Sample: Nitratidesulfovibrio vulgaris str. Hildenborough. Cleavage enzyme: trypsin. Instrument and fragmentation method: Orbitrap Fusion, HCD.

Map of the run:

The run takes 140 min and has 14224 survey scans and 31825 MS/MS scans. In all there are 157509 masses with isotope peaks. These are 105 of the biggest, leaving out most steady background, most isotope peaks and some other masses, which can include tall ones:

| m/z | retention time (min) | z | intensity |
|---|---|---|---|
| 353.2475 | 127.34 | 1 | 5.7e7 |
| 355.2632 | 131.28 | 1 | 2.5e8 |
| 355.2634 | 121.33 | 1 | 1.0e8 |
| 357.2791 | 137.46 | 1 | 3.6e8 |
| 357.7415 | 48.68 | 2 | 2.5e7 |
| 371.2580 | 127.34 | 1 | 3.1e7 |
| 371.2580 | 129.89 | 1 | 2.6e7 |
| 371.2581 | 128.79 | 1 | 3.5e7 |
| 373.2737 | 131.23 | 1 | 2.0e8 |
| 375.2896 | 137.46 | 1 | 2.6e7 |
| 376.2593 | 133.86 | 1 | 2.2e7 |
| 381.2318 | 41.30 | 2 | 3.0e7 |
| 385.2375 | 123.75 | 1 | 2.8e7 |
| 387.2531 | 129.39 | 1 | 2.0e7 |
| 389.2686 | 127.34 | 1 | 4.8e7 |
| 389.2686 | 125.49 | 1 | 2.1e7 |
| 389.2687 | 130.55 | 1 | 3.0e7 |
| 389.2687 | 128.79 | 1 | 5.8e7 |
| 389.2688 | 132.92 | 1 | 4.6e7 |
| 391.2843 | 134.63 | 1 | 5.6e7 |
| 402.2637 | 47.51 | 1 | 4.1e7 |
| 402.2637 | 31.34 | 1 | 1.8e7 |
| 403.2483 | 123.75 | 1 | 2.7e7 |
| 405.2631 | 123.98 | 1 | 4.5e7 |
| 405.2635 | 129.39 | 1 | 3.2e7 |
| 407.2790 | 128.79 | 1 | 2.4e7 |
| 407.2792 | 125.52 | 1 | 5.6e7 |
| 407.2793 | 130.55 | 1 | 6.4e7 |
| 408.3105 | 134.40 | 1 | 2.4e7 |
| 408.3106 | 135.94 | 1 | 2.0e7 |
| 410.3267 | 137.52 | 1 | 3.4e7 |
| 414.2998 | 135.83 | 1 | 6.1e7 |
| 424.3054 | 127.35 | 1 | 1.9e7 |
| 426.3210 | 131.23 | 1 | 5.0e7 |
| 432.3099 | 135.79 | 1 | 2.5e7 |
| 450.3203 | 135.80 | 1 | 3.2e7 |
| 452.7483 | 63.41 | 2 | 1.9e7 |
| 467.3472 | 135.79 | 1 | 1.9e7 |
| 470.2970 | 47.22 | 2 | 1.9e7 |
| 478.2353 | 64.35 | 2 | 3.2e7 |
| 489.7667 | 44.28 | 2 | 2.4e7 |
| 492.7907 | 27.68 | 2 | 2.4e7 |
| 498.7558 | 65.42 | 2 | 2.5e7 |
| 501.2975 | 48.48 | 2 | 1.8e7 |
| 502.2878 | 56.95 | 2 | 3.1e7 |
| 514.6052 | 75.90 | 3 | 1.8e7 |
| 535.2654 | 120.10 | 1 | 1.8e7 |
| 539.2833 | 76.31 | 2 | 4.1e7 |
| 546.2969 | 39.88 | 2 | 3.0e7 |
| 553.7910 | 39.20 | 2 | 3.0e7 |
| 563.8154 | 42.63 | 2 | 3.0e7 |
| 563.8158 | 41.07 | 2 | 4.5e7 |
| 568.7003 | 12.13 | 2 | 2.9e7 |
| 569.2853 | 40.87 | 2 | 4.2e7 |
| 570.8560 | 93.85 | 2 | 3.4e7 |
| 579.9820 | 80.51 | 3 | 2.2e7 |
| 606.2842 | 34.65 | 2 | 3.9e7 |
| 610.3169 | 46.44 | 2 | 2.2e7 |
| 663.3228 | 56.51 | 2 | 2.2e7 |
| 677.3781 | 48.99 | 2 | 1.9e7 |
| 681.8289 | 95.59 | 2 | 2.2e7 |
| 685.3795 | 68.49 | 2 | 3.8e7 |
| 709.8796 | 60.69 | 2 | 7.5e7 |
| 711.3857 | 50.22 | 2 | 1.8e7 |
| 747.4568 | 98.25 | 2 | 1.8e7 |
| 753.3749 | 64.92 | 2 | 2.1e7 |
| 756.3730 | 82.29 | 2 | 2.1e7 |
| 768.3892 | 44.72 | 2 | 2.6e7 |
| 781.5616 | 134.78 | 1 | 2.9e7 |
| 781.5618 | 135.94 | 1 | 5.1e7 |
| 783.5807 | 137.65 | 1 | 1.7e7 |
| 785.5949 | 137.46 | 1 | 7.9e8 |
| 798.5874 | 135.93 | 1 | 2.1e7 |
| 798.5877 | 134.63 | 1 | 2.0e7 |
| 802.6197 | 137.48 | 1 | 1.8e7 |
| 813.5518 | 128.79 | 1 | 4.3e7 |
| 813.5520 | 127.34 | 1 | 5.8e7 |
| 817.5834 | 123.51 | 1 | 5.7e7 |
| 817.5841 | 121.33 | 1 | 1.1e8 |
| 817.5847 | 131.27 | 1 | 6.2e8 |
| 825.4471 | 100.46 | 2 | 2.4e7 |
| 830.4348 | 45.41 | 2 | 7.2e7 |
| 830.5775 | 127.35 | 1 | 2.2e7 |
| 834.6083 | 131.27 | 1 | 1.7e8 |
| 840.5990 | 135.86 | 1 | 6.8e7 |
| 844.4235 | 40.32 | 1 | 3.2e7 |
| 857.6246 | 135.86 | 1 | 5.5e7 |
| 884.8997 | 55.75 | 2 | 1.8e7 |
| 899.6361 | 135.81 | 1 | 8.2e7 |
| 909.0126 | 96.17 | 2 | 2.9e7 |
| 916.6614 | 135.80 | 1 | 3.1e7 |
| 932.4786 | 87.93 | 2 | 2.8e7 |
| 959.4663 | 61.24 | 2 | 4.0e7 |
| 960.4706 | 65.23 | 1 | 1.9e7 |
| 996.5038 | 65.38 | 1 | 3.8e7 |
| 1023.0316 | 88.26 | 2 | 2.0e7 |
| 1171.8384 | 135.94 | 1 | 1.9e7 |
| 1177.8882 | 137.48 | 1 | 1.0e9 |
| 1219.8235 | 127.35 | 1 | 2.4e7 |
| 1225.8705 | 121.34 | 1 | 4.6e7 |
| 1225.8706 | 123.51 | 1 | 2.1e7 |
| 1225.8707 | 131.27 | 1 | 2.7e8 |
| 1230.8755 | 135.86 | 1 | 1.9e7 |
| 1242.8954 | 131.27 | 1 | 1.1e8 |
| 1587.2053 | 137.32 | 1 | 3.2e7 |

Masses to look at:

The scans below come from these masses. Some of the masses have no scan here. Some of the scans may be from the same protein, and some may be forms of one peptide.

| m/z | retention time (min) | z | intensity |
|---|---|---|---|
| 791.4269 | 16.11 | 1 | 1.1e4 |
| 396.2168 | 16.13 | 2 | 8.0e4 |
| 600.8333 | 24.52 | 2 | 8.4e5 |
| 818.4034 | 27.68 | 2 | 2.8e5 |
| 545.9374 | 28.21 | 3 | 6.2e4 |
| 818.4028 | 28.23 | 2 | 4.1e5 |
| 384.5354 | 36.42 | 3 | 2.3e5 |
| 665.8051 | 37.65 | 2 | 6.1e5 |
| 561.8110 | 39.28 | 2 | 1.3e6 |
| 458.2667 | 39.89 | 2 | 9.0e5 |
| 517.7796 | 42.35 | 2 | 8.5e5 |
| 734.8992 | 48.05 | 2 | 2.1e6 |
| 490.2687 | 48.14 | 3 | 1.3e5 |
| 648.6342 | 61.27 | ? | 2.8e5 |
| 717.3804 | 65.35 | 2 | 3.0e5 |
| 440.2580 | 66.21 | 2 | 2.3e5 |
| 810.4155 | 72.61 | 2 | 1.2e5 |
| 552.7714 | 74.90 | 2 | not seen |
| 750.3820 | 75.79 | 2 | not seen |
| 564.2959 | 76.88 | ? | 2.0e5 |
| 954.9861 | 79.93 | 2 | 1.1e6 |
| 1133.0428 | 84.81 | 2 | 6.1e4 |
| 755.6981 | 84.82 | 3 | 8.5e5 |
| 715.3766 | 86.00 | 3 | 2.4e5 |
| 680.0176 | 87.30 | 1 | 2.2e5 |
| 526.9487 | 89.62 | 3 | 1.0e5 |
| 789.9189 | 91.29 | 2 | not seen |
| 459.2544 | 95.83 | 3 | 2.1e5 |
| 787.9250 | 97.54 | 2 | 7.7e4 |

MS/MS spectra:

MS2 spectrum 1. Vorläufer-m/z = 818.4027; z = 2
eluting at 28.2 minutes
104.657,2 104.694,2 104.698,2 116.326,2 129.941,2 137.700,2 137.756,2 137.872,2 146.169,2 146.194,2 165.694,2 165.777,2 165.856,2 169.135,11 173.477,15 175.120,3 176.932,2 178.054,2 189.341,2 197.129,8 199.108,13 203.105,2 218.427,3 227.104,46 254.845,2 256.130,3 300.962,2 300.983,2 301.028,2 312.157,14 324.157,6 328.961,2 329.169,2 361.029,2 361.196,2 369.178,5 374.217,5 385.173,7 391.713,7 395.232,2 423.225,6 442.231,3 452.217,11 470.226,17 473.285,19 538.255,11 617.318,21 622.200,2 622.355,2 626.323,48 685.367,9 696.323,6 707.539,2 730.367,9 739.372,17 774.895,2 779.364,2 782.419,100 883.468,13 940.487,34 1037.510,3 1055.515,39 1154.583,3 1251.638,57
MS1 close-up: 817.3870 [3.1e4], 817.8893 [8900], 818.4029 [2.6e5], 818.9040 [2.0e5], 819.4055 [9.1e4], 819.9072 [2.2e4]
Suggested sequence: SAPEPVN[Deamidated]GTPPDVAQR (99%)
Peak assignments: [(169.135, "int(PV-CO)"), (175.120, "y1"), (197.129, "int(PV)"), (199.108, "int(TP)"), (227.104, "int(PE)"), (256.130, "b3"), (312.157, "int(PVN[Deamidated])"), (324.157, "int(PEP)"), (369.178, "int(PVN[Deamidated]G)"), (374.217, "y3"), (385.173, "b4"), (423.225, "int(PEPV)"), (470.226, "int(PVN[Deamidated]GT)"), (473.285, "y4"), (538.255, "int(PEPVN[Deamidated])"), (617.318, "y12-H2O^2+"), (626.323, "y12^2+"), (685.367, "y6"), (696.323, "b7"), (730.367, "y14-H2O^2+"), (739.372, "y14^2+"), (774.895, "y15^2+"), (782.419, "y7"), (883.468, "y8"), (940.487, "y9"), (1037.510, "y10-H2O"), (1055.515, "y10"), (1154.583, "y11"), (1251.638, "y12")]

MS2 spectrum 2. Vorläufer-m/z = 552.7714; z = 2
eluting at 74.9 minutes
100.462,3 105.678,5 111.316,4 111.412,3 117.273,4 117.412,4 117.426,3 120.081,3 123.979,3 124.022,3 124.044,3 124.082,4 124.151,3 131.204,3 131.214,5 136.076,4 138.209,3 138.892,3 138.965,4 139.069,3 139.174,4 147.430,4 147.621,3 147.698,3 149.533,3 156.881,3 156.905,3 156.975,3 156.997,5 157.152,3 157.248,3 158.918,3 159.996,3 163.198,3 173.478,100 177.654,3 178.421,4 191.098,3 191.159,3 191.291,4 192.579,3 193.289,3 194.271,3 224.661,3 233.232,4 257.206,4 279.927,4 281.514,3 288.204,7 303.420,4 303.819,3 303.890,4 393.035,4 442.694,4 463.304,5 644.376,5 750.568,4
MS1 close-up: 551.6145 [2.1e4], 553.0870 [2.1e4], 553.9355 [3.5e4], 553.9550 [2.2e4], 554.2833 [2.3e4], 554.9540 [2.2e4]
Suggested sequence: unidentified

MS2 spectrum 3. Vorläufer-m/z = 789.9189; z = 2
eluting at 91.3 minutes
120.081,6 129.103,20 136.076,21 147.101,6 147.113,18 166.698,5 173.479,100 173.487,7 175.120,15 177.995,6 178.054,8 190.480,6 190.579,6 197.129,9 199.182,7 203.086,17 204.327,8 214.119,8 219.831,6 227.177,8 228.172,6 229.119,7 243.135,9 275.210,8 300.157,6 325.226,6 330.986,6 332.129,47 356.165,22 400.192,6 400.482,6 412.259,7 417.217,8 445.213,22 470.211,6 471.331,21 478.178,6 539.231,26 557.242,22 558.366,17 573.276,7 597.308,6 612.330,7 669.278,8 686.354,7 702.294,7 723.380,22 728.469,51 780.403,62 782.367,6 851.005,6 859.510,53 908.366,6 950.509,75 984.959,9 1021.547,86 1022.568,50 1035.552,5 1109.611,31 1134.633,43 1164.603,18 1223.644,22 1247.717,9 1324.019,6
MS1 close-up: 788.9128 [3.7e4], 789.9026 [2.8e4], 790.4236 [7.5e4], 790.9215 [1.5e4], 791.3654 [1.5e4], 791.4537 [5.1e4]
Suggested sequence: MAEIIAGLGGVAYSAR (99%)
Peak assignments: [(136.076, "imm Y"), (175.120, "y1"), (203.086, "b2"), (214.119, "int(GGV)"), (332.129, "b3"), (417.217, "a4"), (445.213, "b4"), (686.354, "b7"), (723.380, "y7"), (780.403, "y8"), (950.509, "y10"), (1021.547, "y11"), (1134.633, "y12"), (1247.717, "y13")]

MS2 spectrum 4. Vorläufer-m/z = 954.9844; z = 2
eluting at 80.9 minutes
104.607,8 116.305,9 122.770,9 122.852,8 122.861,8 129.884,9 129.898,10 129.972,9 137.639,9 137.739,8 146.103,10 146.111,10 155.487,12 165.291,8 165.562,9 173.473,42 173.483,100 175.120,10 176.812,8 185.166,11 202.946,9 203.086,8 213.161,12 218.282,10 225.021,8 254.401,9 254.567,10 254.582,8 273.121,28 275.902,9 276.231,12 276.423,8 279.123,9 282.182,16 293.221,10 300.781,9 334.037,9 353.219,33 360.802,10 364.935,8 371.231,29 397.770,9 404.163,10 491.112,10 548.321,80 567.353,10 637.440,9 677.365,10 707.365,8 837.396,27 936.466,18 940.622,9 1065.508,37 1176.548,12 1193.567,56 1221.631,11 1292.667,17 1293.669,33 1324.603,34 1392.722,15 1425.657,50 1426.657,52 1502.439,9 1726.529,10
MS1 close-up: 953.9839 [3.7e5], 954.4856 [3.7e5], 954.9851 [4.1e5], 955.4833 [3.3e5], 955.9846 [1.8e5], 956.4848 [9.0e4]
Suggested sequence: VLSAITMQEVC[Carbamidomethyl]EPYIR (99%)
Peak assignments: [(175.120, "y1"), (185.166, "a2"), (213.161, "b2"), (282.182, "b3-H2O"), (353.219, "b4-H2O"), (371.231, "b4"), (548.321, "y4"), (567.353, "b6-H2O"), (677.365, "y5"), (837.396, "y6"), (936.466, "y7"), (1065.508, "y8"), (1176.548, "y9-NH3"), (1193.567, "y9"), (1324.603, "y10"), (1425.657, "y11"), (1426.657, "y11 M+1")]

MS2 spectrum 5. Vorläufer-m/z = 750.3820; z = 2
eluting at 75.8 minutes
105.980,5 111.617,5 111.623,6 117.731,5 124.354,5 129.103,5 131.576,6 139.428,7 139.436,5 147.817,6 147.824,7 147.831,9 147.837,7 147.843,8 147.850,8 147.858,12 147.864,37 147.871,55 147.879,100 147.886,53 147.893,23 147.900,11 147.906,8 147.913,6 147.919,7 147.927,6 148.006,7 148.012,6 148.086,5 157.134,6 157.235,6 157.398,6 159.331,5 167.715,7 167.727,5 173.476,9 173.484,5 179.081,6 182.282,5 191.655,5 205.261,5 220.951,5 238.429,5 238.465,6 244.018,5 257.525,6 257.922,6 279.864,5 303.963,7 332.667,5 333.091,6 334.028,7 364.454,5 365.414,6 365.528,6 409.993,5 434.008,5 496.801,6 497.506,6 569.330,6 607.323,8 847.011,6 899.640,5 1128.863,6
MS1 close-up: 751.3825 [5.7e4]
Suggested sequence: VFVSMDTLDFAVR (60%)
Peak assignments: [(607.323, "y5")]

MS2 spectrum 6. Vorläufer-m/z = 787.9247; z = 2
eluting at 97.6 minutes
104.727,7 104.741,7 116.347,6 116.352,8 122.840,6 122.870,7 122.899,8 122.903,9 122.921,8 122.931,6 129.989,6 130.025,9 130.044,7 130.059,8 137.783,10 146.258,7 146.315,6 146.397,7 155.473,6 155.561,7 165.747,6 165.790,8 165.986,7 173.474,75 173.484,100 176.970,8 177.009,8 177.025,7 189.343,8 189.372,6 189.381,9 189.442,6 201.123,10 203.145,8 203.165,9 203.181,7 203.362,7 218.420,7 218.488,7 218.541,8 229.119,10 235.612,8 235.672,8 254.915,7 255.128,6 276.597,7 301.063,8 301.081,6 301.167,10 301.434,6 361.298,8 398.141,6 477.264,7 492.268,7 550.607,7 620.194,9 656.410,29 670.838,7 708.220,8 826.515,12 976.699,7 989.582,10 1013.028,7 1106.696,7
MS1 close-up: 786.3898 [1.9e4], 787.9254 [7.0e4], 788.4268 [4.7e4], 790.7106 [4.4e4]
Suggested sequence: DLLDEYGIATVPLR (90%)
Peak assignments: [(201.123, "a2"), (229.119, "b2"), (656.410, "y6"), (826.515, "y8"), (989.582, "y9")]

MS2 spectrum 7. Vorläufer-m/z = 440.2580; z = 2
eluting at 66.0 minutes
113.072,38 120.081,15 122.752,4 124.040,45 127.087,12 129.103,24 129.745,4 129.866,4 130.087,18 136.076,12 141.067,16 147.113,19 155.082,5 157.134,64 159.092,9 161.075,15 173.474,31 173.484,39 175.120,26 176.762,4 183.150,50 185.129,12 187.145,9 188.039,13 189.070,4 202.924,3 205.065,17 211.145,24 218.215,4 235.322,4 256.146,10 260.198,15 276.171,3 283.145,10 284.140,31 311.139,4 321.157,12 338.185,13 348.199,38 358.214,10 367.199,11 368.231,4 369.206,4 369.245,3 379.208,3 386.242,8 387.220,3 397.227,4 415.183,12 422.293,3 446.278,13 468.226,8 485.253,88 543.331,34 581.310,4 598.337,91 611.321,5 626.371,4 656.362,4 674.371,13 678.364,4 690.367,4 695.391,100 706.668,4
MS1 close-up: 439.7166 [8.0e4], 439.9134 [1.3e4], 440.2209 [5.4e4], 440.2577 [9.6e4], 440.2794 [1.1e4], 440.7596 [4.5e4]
Suggested sequence: ALPLFYR (99%)
Peak assignments: [(120.081, "imm F"), (136.076, "imm Y"), (157.134, "a2"), (175.120, "y1"), (183.150, "int(LP-CO)"), (185.129, "b2"), (211.145, "int(LP)"), (283.145, "int(FY-CO)"), (311.139, "int(FY)"), (321.157, "y2-NH3"), (338.185, "y2"), (348.199, "y5^2+"), (358.214, "int(PLF)"), (468.226, "y3-NH3"), (485.253, "y3"), (581.310, "y4-NH3"), (598.337, "y4"), (678.364, "y5-NH3"), (695.391, "y5")]

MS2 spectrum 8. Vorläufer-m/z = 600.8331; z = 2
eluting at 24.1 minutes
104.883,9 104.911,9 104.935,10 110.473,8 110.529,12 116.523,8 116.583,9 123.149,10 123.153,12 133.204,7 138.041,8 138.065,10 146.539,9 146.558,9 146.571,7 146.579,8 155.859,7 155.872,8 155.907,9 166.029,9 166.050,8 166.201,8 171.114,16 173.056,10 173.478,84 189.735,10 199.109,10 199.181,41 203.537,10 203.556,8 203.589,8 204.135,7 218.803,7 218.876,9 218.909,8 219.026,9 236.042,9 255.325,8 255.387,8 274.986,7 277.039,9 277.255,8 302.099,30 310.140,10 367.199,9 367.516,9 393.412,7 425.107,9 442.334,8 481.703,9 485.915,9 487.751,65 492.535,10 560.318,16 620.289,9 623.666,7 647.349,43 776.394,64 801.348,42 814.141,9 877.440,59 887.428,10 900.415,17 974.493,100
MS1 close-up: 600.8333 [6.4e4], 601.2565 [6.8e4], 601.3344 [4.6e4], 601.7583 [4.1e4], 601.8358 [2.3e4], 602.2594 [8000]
Suggested sequence: IIPTESTAAAAR (90%)
Peak assignments: [(199.181, "a2"), (487.751, "y10^2+"), (560.318, "y6"), (647.349, "y7"), (776.394, "y8"), (877.440, "y9"), (974.493, "y10")]
Likely co-fragmented peptide: DGEVSDTMYGK, 2+, precursor 601.26. Ions: b2 173.056, y2 204.135, b3 302.099, y3 367.199, y7 801.348, y8 900.415

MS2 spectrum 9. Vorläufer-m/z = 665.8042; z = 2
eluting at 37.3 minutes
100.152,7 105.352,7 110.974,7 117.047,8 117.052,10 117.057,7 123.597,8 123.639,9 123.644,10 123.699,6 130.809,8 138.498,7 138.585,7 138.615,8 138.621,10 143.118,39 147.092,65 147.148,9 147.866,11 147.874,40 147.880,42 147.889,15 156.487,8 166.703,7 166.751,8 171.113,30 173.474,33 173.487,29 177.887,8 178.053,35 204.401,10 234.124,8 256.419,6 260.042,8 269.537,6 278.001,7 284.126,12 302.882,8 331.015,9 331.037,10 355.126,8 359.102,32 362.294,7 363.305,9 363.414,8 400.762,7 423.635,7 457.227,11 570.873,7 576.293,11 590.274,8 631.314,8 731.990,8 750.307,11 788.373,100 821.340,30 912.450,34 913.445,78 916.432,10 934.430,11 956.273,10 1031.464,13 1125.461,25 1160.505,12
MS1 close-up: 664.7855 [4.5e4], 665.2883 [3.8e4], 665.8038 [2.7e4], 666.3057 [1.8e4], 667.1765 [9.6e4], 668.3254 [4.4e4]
Suggested sequence: GIEDQPDNWTR (99%)
Peak assignments: [(143.118, "a2"), (171.113, "b2"), (576.293, "y4"), (788.373, "y6"), (916.432, "y7"), (1031.464, "y8"), (1160.505, "y9")]
Likely co-fragmented peptide: GPEIIAC[Carbamidomethyl]PTC[Carbamidomethyl]GR, 2+, precursor 665.82. Ions: b3 284.126, y5 590.274, y6 750.307, y7 821.340, y8 934.430

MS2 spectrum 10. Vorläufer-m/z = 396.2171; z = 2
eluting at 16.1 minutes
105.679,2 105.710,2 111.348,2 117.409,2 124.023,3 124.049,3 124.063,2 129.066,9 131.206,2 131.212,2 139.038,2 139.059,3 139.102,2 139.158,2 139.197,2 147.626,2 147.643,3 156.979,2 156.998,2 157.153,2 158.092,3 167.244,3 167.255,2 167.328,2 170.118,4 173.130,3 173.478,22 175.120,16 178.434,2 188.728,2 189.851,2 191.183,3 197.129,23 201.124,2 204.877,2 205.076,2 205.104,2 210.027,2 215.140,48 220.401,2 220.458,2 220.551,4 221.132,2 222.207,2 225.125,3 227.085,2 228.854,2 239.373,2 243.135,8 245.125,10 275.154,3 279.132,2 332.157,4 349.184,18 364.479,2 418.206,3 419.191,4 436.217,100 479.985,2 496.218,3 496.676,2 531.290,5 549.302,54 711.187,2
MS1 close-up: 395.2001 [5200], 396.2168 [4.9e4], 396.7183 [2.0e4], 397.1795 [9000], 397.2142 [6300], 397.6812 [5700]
Suggested sequence: EIISSSR (95%)
Peak assignments: [(158.092, "y1-NH3"), (173.130, "int(IS-CO)"), (175.120, "y1"), (201.124, "int(IS)"), (215.140, "a2"), (225.125, "b2-H2O"), (243.135, "b2"), (245.125, "y2-NH3"), (275.154, "y5^2+"), (332.157, "y3-NH3"), (349.184, "y3"), (418.206, "y4-H2O"), (419.191, "y4-NH3"), (436.217, "y4"), (531.290, "y5-H2O"), (549.302, "y5")]

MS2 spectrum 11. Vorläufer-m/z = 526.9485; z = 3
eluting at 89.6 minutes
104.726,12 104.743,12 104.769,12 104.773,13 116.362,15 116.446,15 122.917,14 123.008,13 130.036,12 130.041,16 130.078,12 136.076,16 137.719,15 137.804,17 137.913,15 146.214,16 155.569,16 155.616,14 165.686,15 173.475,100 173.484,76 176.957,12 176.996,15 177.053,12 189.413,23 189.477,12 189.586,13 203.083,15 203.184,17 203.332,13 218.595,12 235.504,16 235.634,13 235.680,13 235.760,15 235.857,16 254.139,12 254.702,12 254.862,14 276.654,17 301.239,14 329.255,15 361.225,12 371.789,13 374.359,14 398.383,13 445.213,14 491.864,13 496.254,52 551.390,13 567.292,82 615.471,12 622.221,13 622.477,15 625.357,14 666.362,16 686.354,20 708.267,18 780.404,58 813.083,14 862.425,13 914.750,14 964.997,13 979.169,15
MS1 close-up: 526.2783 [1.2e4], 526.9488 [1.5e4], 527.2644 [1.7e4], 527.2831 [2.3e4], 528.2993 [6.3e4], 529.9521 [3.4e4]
The same neutral mass as scan 3, at another charge, but 2 min earlier. Shared peaks include scan 3's b2, b4, b7 and y8.
Suggested sequence: MAEIIAGLGGVAYSAR (90%)
Peak assignments: [(136.076, "imm Y"), (203.083, "b2"), (445.213, "b4"), (496.254, "y4"), (567.292, "y5"), (666.362, "y6"), (686.354, "b7"), (780.404, "y8")]

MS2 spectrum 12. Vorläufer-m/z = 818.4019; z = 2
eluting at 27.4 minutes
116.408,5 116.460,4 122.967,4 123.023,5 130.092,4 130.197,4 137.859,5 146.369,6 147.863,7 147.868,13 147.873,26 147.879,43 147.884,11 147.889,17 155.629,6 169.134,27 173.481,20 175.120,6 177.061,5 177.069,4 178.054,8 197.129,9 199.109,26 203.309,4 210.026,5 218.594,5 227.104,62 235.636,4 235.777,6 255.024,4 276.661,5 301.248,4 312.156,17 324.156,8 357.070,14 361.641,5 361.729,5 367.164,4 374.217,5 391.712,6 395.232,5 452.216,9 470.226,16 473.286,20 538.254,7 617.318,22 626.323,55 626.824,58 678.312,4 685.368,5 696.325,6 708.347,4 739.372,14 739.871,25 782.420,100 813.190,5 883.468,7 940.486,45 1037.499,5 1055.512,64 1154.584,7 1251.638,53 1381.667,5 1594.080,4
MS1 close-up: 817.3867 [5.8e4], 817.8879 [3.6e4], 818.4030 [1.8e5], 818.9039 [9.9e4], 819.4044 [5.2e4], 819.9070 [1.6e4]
The same precursor as scan 1. Recurring here: scan 1's y7, y8, y9, y10, y11, y12, y12^2+ and y14^2+.
Suggested sequence: SAPEPVN[Deamidated]GTPPDVAQR (99%)
Peak assignments: [(169.134, "int(PV-CO)"), (175.120, "y1"), (197.129, "int(PV)"), (199.109, "int(TP)"), (227.104, "int(PE)"), (312.156, "int(PVN[Deamidated])"), (324.156, "int(PEP)"), (367.164, "b4-H2O"), (374.217, "y3"), (470.226, "int(PVN[Deamidated]GT)"), (473.286, "y4"), (538.254, "int(PEPVN[Deamidated])"), (617.318, "y12-H2O^2+"), (626.323, "y12^2+"), (626.824, "y12^2+ M+1"), (678.312, "b7-H2O"), (685.368, "y6"), (696.325, "b7"), (739.372, "y14^2+"), (782.420, "y7"), (883.468, "y8"), (940.486, "y9"), (1037.499, "y10-H2O"), (1055.512, "y10"), (1154.584, "y11"), (1251.638, "y12")]

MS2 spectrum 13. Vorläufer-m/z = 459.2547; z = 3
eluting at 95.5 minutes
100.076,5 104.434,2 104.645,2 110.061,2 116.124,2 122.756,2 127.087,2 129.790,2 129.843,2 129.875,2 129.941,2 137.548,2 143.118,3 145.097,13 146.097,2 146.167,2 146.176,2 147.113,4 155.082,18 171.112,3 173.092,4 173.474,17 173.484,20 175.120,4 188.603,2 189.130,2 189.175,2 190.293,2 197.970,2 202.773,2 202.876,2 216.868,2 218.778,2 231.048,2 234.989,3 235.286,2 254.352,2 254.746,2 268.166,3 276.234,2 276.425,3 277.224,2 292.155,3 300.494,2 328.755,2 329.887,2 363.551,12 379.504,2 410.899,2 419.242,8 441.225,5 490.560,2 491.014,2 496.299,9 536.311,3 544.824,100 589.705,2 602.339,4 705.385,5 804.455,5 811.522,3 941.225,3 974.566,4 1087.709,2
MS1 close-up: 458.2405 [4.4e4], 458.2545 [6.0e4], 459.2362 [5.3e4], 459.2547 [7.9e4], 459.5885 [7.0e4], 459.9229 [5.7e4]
Suggested sequence: ATDPGIVFRPFR (90%)
Peak assignments: [(143.118, "int(GI-CO)"), (145.097, "a2"), (155.082, "b2-H2O"), (171.112, "int(GI)"), (173.092, "b2"), (175.120, "y1"), (268.166, "int(PGI)"), (363.551, "y9^3+"), (419.242, "y3"), (496.299, "y8^2+"), (536.311, "y9-NH3^2+"), (544.824, "y9^2+"), (602.339, "y10^2+"), (705.385, "y5-NH3"), (804.455, "y6-NH3"), (974.566, "y8-NH3")]

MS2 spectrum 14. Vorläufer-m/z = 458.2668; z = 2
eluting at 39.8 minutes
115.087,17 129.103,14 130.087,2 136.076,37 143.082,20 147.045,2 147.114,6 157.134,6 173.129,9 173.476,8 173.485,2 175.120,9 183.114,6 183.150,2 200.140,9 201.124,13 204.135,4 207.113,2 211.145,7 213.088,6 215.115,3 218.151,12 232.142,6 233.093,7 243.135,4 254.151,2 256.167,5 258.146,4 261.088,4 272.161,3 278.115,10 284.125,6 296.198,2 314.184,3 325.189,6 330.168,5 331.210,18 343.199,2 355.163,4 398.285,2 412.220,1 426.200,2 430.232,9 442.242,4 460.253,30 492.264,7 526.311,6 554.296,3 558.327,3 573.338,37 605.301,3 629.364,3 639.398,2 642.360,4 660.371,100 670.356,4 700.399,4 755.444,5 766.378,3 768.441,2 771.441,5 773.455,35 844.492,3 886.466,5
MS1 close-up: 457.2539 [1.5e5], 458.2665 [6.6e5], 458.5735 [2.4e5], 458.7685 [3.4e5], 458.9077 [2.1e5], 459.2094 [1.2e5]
Suggested sequence: AALSLEVGR (99%)
Peak assignments: [(115.087, "a2"), (143.082, "b2"), (173.129, "int(LS-CO)"), (175.120, "y1"), (183.114, "int(LS-H2O)"), (201.124, "int(LS)"), (215.115, "y2-NH3"), (232.142, "y2"), (243.135, "int(LE)"), (254.151, "int(ALS-H2O)"), (256.167, "b3"), (272.161, "int(ALS)"), (314.184, "y3-NH3"), (325.189, "b4-H2O"), (330.168, "int(SLE)"), (331.210, "y3"), (343.199, "b4"), (442.242, "y4-H2O"), (460.253, "y4"), (573.338, "y5"), (642.360, "y6-H2O"), (660.371, "y6"), (755.444, "y7-H2O"), (773.455, "y7"), (844.492, "y8")]
Likely co-fragmented peptide: YNLPDAAAKPDAK, 3+, precursor 458.57. Ions: y1 147.114, y2 218.151, b2 278.115, y4 430.232, y5 558.327, y6 629.364, y7 700.399, y8 771.441, y9 886.466

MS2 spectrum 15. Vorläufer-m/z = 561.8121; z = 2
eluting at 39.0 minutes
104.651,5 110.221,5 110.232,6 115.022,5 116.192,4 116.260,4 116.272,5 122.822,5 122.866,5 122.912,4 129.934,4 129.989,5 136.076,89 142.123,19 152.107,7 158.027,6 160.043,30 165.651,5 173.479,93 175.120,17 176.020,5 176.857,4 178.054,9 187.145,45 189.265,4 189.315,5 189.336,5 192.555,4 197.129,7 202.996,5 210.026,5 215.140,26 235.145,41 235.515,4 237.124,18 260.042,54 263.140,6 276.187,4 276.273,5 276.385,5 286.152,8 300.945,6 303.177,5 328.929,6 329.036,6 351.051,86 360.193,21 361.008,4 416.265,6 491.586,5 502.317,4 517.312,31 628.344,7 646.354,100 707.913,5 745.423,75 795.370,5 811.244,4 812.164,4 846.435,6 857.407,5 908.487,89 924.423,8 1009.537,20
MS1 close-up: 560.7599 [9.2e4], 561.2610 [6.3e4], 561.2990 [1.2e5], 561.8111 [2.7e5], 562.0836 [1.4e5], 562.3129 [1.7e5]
Suggested sequence: LTYVETLQR (99%)
Peak assignments: [(136.076, "imm Y"), (175.120, "y1"), (187.145, "a2"), (197.129, "b2-H2O"), (215.140, "b2"), (235.145, "int(YV-CO)"), (263.140, "int(YV)"), (286.152, "y2-NH3"), (303.177, "y2"), (360.193, "b3-H2O"), (416.265, "y3"), (517.312, "y4"), (628.344, "y5-H2O"), (646.354, "y5"), (745.423, "y6"), (908.487, "y7"), (1009.537, "y8")]

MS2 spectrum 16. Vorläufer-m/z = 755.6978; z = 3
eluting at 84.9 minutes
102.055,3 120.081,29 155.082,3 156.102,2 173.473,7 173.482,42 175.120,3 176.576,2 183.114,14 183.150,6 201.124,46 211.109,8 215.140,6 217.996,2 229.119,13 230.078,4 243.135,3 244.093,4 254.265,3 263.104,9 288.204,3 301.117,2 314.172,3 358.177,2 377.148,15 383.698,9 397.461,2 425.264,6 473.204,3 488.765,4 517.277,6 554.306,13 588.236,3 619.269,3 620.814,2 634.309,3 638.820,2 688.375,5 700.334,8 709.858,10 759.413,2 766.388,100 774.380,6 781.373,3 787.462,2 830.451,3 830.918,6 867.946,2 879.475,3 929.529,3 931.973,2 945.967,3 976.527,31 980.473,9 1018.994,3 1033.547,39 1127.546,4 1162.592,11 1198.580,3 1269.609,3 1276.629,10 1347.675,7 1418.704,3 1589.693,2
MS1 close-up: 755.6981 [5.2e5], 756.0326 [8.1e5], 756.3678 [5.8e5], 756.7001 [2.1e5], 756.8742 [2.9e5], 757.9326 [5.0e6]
Suggested sequence: EVFDNLEAANEGPLPDEHLR (99%)
Peak assignments: [(102.055, "a1"), (120.081, "imm F"), (155.082, "int(GP)"), (175.120, "y1"), (201.124, "a2"), (211.109, "b2-H2O"), (215.140, "int(LE-CO)"), (229.119, "b2"), (230.078, "int(DN)"), (243.135, "int(LE)"), (244.093, "int(NE)"), (263.104, "int(FD)"), (288.204, "y2"), (301.117, "int(NEG)"), (314.172, "int(LEA)"), (358.177, "b3-H2O"), (377.148, "int(FDN)"), (383.698, "y6^2+"), (425.264, "y3"), (473.204, "b4-H2O"), (488.765, "y8^2+"), (517.277, "y9^2+"), (554.306, "y4"), (588.236, "b5-NH3"), (638.820, "y11^2+"), (700.334, "b6-H2O"), (709.858, "y13^2+"), (766.388, "y6"), (774.380, "y14^2+"), (830.918, "y15^2+"), (879.475, "y7"), (976.527, "y8"), (1018.994, "y18^2+"), (1033.547, "y9"), (1162.592, "y10"), (1276.629, "y11"), (1347.675, "y12"), (1418.704, "y13")]

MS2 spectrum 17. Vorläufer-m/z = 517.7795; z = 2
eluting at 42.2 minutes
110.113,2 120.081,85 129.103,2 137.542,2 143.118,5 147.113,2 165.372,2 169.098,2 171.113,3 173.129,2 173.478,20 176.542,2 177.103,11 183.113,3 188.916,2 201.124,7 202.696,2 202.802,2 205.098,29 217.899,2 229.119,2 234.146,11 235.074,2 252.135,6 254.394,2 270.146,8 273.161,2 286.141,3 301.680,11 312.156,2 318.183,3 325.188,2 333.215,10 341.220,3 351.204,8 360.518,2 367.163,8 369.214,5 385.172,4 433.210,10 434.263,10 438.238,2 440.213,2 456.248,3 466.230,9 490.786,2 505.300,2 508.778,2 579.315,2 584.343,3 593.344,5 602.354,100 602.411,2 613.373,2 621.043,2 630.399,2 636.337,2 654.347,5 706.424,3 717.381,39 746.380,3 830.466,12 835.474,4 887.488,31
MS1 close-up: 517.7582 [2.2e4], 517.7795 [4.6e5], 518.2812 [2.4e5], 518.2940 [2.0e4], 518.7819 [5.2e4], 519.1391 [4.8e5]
Suggested sequence: FGIDPATVSK (99%)
Peak assignments: [(120.081, "imm F"), (129.103, "y1-H2O"), (143.118, "int(GI-CO)"), (147.113, "y1"), (169.098, "int(PA)"), (171.113, "int(GI)"), (173.129, "int(TV-CO)"), (177.103, "a2"), (183.113, "int(TV-H2O)"), (201.124, "int(TV)"), (205.098, "b2"), (229.119, "int(ID)"), (234.146, "y2"), (252.135, "int(PAT-H2O)"), (270.146, "int(PAT)"), (286.141, "int(GID)"), (301.680, "y6^2+"), (318.183, "b3"), (333.215, "y3"), (369.214, "int(PATV)"), (385.172, "int(DPAT)"), (433.210, "b4"), (434.263, "y4"), (456.248, "int(PATVS)"), (505.300, "y5"), (508.778, "precursor-H2O^2+"), (584.343, "y6-H2O"), (602.354, "y6"), (717.381, "y7"), (830.466, "y8"), (887.488, "y9")]

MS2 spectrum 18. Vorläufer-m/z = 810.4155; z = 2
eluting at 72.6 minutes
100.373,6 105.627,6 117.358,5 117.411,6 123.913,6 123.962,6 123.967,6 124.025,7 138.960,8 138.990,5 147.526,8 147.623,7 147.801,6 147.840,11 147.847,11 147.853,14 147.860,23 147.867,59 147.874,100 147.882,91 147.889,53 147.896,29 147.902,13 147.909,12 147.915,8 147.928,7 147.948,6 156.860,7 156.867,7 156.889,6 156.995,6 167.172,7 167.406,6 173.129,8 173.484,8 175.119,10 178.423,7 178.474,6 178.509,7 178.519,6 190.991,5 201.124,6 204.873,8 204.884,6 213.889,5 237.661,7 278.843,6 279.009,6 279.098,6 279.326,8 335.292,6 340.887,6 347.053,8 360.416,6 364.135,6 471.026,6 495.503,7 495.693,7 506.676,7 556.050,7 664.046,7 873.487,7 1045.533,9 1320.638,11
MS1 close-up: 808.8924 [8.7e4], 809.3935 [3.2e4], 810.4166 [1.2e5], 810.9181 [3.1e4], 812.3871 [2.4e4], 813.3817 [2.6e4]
Suggested sequence: SIVSSTGDAIEQSIGR (90%)
Peak assignments: [(173.129, "a2"), (175.119, "y1"), (201.124, "b2"), (873.487, "y8"), (1045.533, "y10"), (1320.638, "y13")]

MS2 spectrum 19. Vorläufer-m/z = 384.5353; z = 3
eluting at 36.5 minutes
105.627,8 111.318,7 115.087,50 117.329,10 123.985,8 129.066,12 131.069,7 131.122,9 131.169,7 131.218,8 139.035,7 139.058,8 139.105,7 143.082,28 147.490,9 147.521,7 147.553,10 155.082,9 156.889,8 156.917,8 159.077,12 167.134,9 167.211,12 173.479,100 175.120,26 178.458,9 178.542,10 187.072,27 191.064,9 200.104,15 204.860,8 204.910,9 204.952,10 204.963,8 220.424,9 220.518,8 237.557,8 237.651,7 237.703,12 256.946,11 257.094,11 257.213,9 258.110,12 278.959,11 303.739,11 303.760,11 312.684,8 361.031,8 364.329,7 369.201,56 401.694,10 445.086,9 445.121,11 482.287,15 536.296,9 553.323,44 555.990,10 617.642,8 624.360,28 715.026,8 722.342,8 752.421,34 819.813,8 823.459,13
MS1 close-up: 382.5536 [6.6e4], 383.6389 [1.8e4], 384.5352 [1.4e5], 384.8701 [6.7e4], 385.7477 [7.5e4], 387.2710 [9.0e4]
Suggested sequence: AAGEAGAAAIGHR (99%)
Peak assignments: [(115.087, "a2"), (143.082, "b2"), (175.120, "y1"), (200.104, "b3"), (258.110, "int(AGE)"), (312.684, "y6^2+"), (369.201, "y3"), (482.287, "y4"), (536.296, "y5-NH3"), (553.323, "y5"), (624.360, "y6"), (752.421, "y8"), (823.459, "y9")]

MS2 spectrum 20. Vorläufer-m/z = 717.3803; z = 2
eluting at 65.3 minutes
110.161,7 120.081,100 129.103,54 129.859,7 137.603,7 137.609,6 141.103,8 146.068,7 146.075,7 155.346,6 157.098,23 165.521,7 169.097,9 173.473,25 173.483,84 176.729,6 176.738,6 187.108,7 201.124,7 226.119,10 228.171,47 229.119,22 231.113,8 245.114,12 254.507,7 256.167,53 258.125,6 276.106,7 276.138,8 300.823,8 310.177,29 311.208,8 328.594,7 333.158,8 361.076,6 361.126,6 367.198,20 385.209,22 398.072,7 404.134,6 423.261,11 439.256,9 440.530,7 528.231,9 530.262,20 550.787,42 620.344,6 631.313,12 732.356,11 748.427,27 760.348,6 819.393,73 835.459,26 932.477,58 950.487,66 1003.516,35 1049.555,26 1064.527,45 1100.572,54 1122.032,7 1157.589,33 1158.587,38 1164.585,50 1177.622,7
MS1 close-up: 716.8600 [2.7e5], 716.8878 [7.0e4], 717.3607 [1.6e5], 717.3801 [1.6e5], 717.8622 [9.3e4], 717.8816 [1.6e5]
Suggested sequence: GVIDVDSPDIIYK (99%)
Peak assignments: [(129.103, "a2"), (157.098, "b2"), (310.177, "y2"), (367.198, "b4-H2O"), (385.209, "b4"), (423.261, "y3"), (439.256, "int(PDII)"), (748.427, "y6"), (835.459, "y7"), (932.477, "y8-H2O"), (950.487, "y8"), (1049.555, "y9"), (1164.585, "y10")]
Likely co-fragmented peptide: GAFGPALSTTYGYK, 2+, precursor 716.86. Ions: b3 276.138, b4 333.158, y4 530.262, y5 631.313, y6 732.356, y7 819.393, y9 1003.516, y10 1100.572, y11 1157.589

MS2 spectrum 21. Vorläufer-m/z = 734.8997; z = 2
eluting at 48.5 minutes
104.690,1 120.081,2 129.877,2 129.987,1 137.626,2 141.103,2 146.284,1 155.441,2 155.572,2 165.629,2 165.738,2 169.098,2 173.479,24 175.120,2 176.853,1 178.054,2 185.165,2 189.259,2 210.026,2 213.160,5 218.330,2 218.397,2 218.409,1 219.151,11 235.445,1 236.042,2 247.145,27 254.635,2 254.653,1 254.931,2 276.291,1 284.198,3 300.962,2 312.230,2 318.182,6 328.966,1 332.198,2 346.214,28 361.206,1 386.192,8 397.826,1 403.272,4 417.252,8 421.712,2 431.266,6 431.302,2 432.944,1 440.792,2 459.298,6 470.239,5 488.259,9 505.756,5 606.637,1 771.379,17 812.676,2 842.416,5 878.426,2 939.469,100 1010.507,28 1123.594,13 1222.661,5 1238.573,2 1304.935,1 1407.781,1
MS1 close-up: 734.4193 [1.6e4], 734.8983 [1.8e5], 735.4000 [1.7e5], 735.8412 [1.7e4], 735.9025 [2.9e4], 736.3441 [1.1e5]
Suggested sequence: FVVIAPAPADQQGR (99%)
Peak assignments: [(120.081, "imm F"), (141.103, "int(AP-CO)"), (169.098, "int(AP)"), (175.120, "y1"), (185.165, "int(VI-CO)"), (213.160, "int(VI)"), (219.151, "a2"), (247.145, "b2"), (284.198, "int(VIA)"), (312.230, "int(VVI)"), (346.214, "b3"), (386.192, "y7^2+"), (421.712, "y8^2+"), (431.302, "a4"), (459.298, "b4"), (470.239, "y9^2+"), (488.259, "y4"), (505.756, "y10^2+"), (771.379, "y7"), (842.416, "y8"), (939.469, "y9"), (1010.507, "y10"), (1123.594, "y11"), (1222.661, "y12")]

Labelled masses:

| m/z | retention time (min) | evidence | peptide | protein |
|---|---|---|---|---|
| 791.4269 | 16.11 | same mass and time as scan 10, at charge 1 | EIISSSR | Bifunctional chorismate mutase/prephenate dehydratase (Q72EV6) |
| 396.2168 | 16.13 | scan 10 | EIISSSR | Bifunctional chorismate mutase/prephenate dehydratase (Q72EV6) |
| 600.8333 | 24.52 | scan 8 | IIPTESTAAAAR | Bifunctional chorismate mutase/prephenate dehydratase (Q72EV6) |
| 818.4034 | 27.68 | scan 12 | SAPEPVN[Deamidated]GTPPDVAQR | Bifunctional chorismate mutase/prephenate dehydratase (Q72EV6) |
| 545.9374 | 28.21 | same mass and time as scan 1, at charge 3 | SAPEPVN[Deamidated]GTPPDVAQR | Bifunctional chorismate mutase/prephenate dehydratase (Q72EV6) |
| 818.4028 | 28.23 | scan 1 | SAPEPVN[Deamidated]GTPPDVAQR | Bifunctional chorismate mutase/prephenate dehydratase (Q72EV6) |
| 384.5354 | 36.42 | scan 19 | AAGEAGAAAIGHR | Bifunctional chorismate mutase/prephenate dehydratase (Q72EV6) |
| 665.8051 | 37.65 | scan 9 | GIEDQPDNWTR | Bifunctional chorismate mutase/prephenate dehydratase (Q72EV6) |
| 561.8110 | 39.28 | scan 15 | LTYVETLQR | pyrH |
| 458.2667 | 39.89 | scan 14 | AALSLEVGR | Bifunctional chorismate mutase/prephenate dehydratase (Q72EV6) |
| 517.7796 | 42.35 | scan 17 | FGIDPATVSK | pyrH |
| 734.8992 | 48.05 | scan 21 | FVVIAPAPADQQGR | Bifunctional chorismate mutase/prephenate dehydratase (Q72EV6) |
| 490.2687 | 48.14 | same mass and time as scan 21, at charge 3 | FVVIAPAPADQQGR | Bifunctional chorismate mutase/prephenate dehydratase (Q72EV6) |
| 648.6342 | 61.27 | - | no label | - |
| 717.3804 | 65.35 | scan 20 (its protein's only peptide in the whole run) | GVIDVDSPDIIYK | LPS export ABC transporter periplasmic protein LptC (Q72BK9) (rests on one peptide) |
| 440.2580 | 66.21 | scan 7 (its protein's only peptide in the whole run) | ALPLFYR | ccmF (rests on one peptide) |
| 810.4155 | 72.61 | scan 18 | SIVSSTGDAIEQSIGR | DAK2 domain/degV family protein (Q72AQ0) |
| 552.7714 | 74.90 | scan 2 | no label | - |
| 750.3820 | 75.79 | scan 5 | VFVSMDTLDFAVR (uncertain) | DAK2 domain/degV family protein (Q72AQ0), if the peptide is right |
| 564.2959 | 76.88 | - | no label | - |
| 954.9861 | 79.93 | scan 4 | VLSAITMQEVC[Carbamidomethyl]EPYIR | pyrH |
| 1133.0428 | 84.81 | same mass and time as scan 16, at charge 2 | EVFDNLEAANEGPLPDEHLR | Bifunctional chorismate mutase/prephenate dehydratase (Q72EV6) |
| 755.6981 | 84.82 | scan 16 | EVFDNLEAANEGPLPDEHLR | Bifunctional chorismate mutase/prephenate dehydratase (Q72EV6) |
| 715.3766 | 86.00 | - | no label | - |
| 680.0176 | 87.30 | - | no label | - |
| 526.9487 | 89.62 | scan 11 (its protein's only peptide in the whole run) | MAEIIAGLGGVAYSAR | Pyruvate ferredoxin/flavodoxin oxidoreductase, beta subunit, putative (Q725S6) (rests on one peptide) |
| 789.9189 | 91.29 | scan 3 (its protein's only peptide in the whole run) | MAEIIAGLGGVAYSAR | Pyruvate ferredoxin/flavodoxin oxidoreductase, beta subunit, putative (Q725S6) (rests on one peptide) |
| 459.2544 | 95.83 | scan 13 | ATDPGIVFRPFR | Bifunctional chorismate mutase/prephenate dehydratase (Q72EV6) |
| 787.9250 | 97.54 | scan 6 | DLLDEYGIATVPLR | DAK2 domain/degV family protein (Q72AQ0) |

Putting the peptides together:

- Scans 1, 8, 9, 10, 12, 13, 14, 16, 19 and 21: 9 peptides of Bifunctional chorismate mutase/prephenate dehydratase (DVU_0462, Q72EV6). These scans cover residues 2-17, 40-48, 51-62, 65-84, 89-95, 222-233, 235-247 and 261-285 of its 391 residues.
- Scans 4, 15 and 17: 3 peptides of Uridylate kinase (pyrH, Q72DQ8). These scans cover residues 24-33, 101-116 and 184-192 of its 238 residues.
- Scans 6 and 18: 2 peptides of DAK2 domain/degV family protein (DVU_1942, Q72AQ0). These scans cover residues 59-74 and 339-352 of its 637 residues. Scan 5 may belong here too.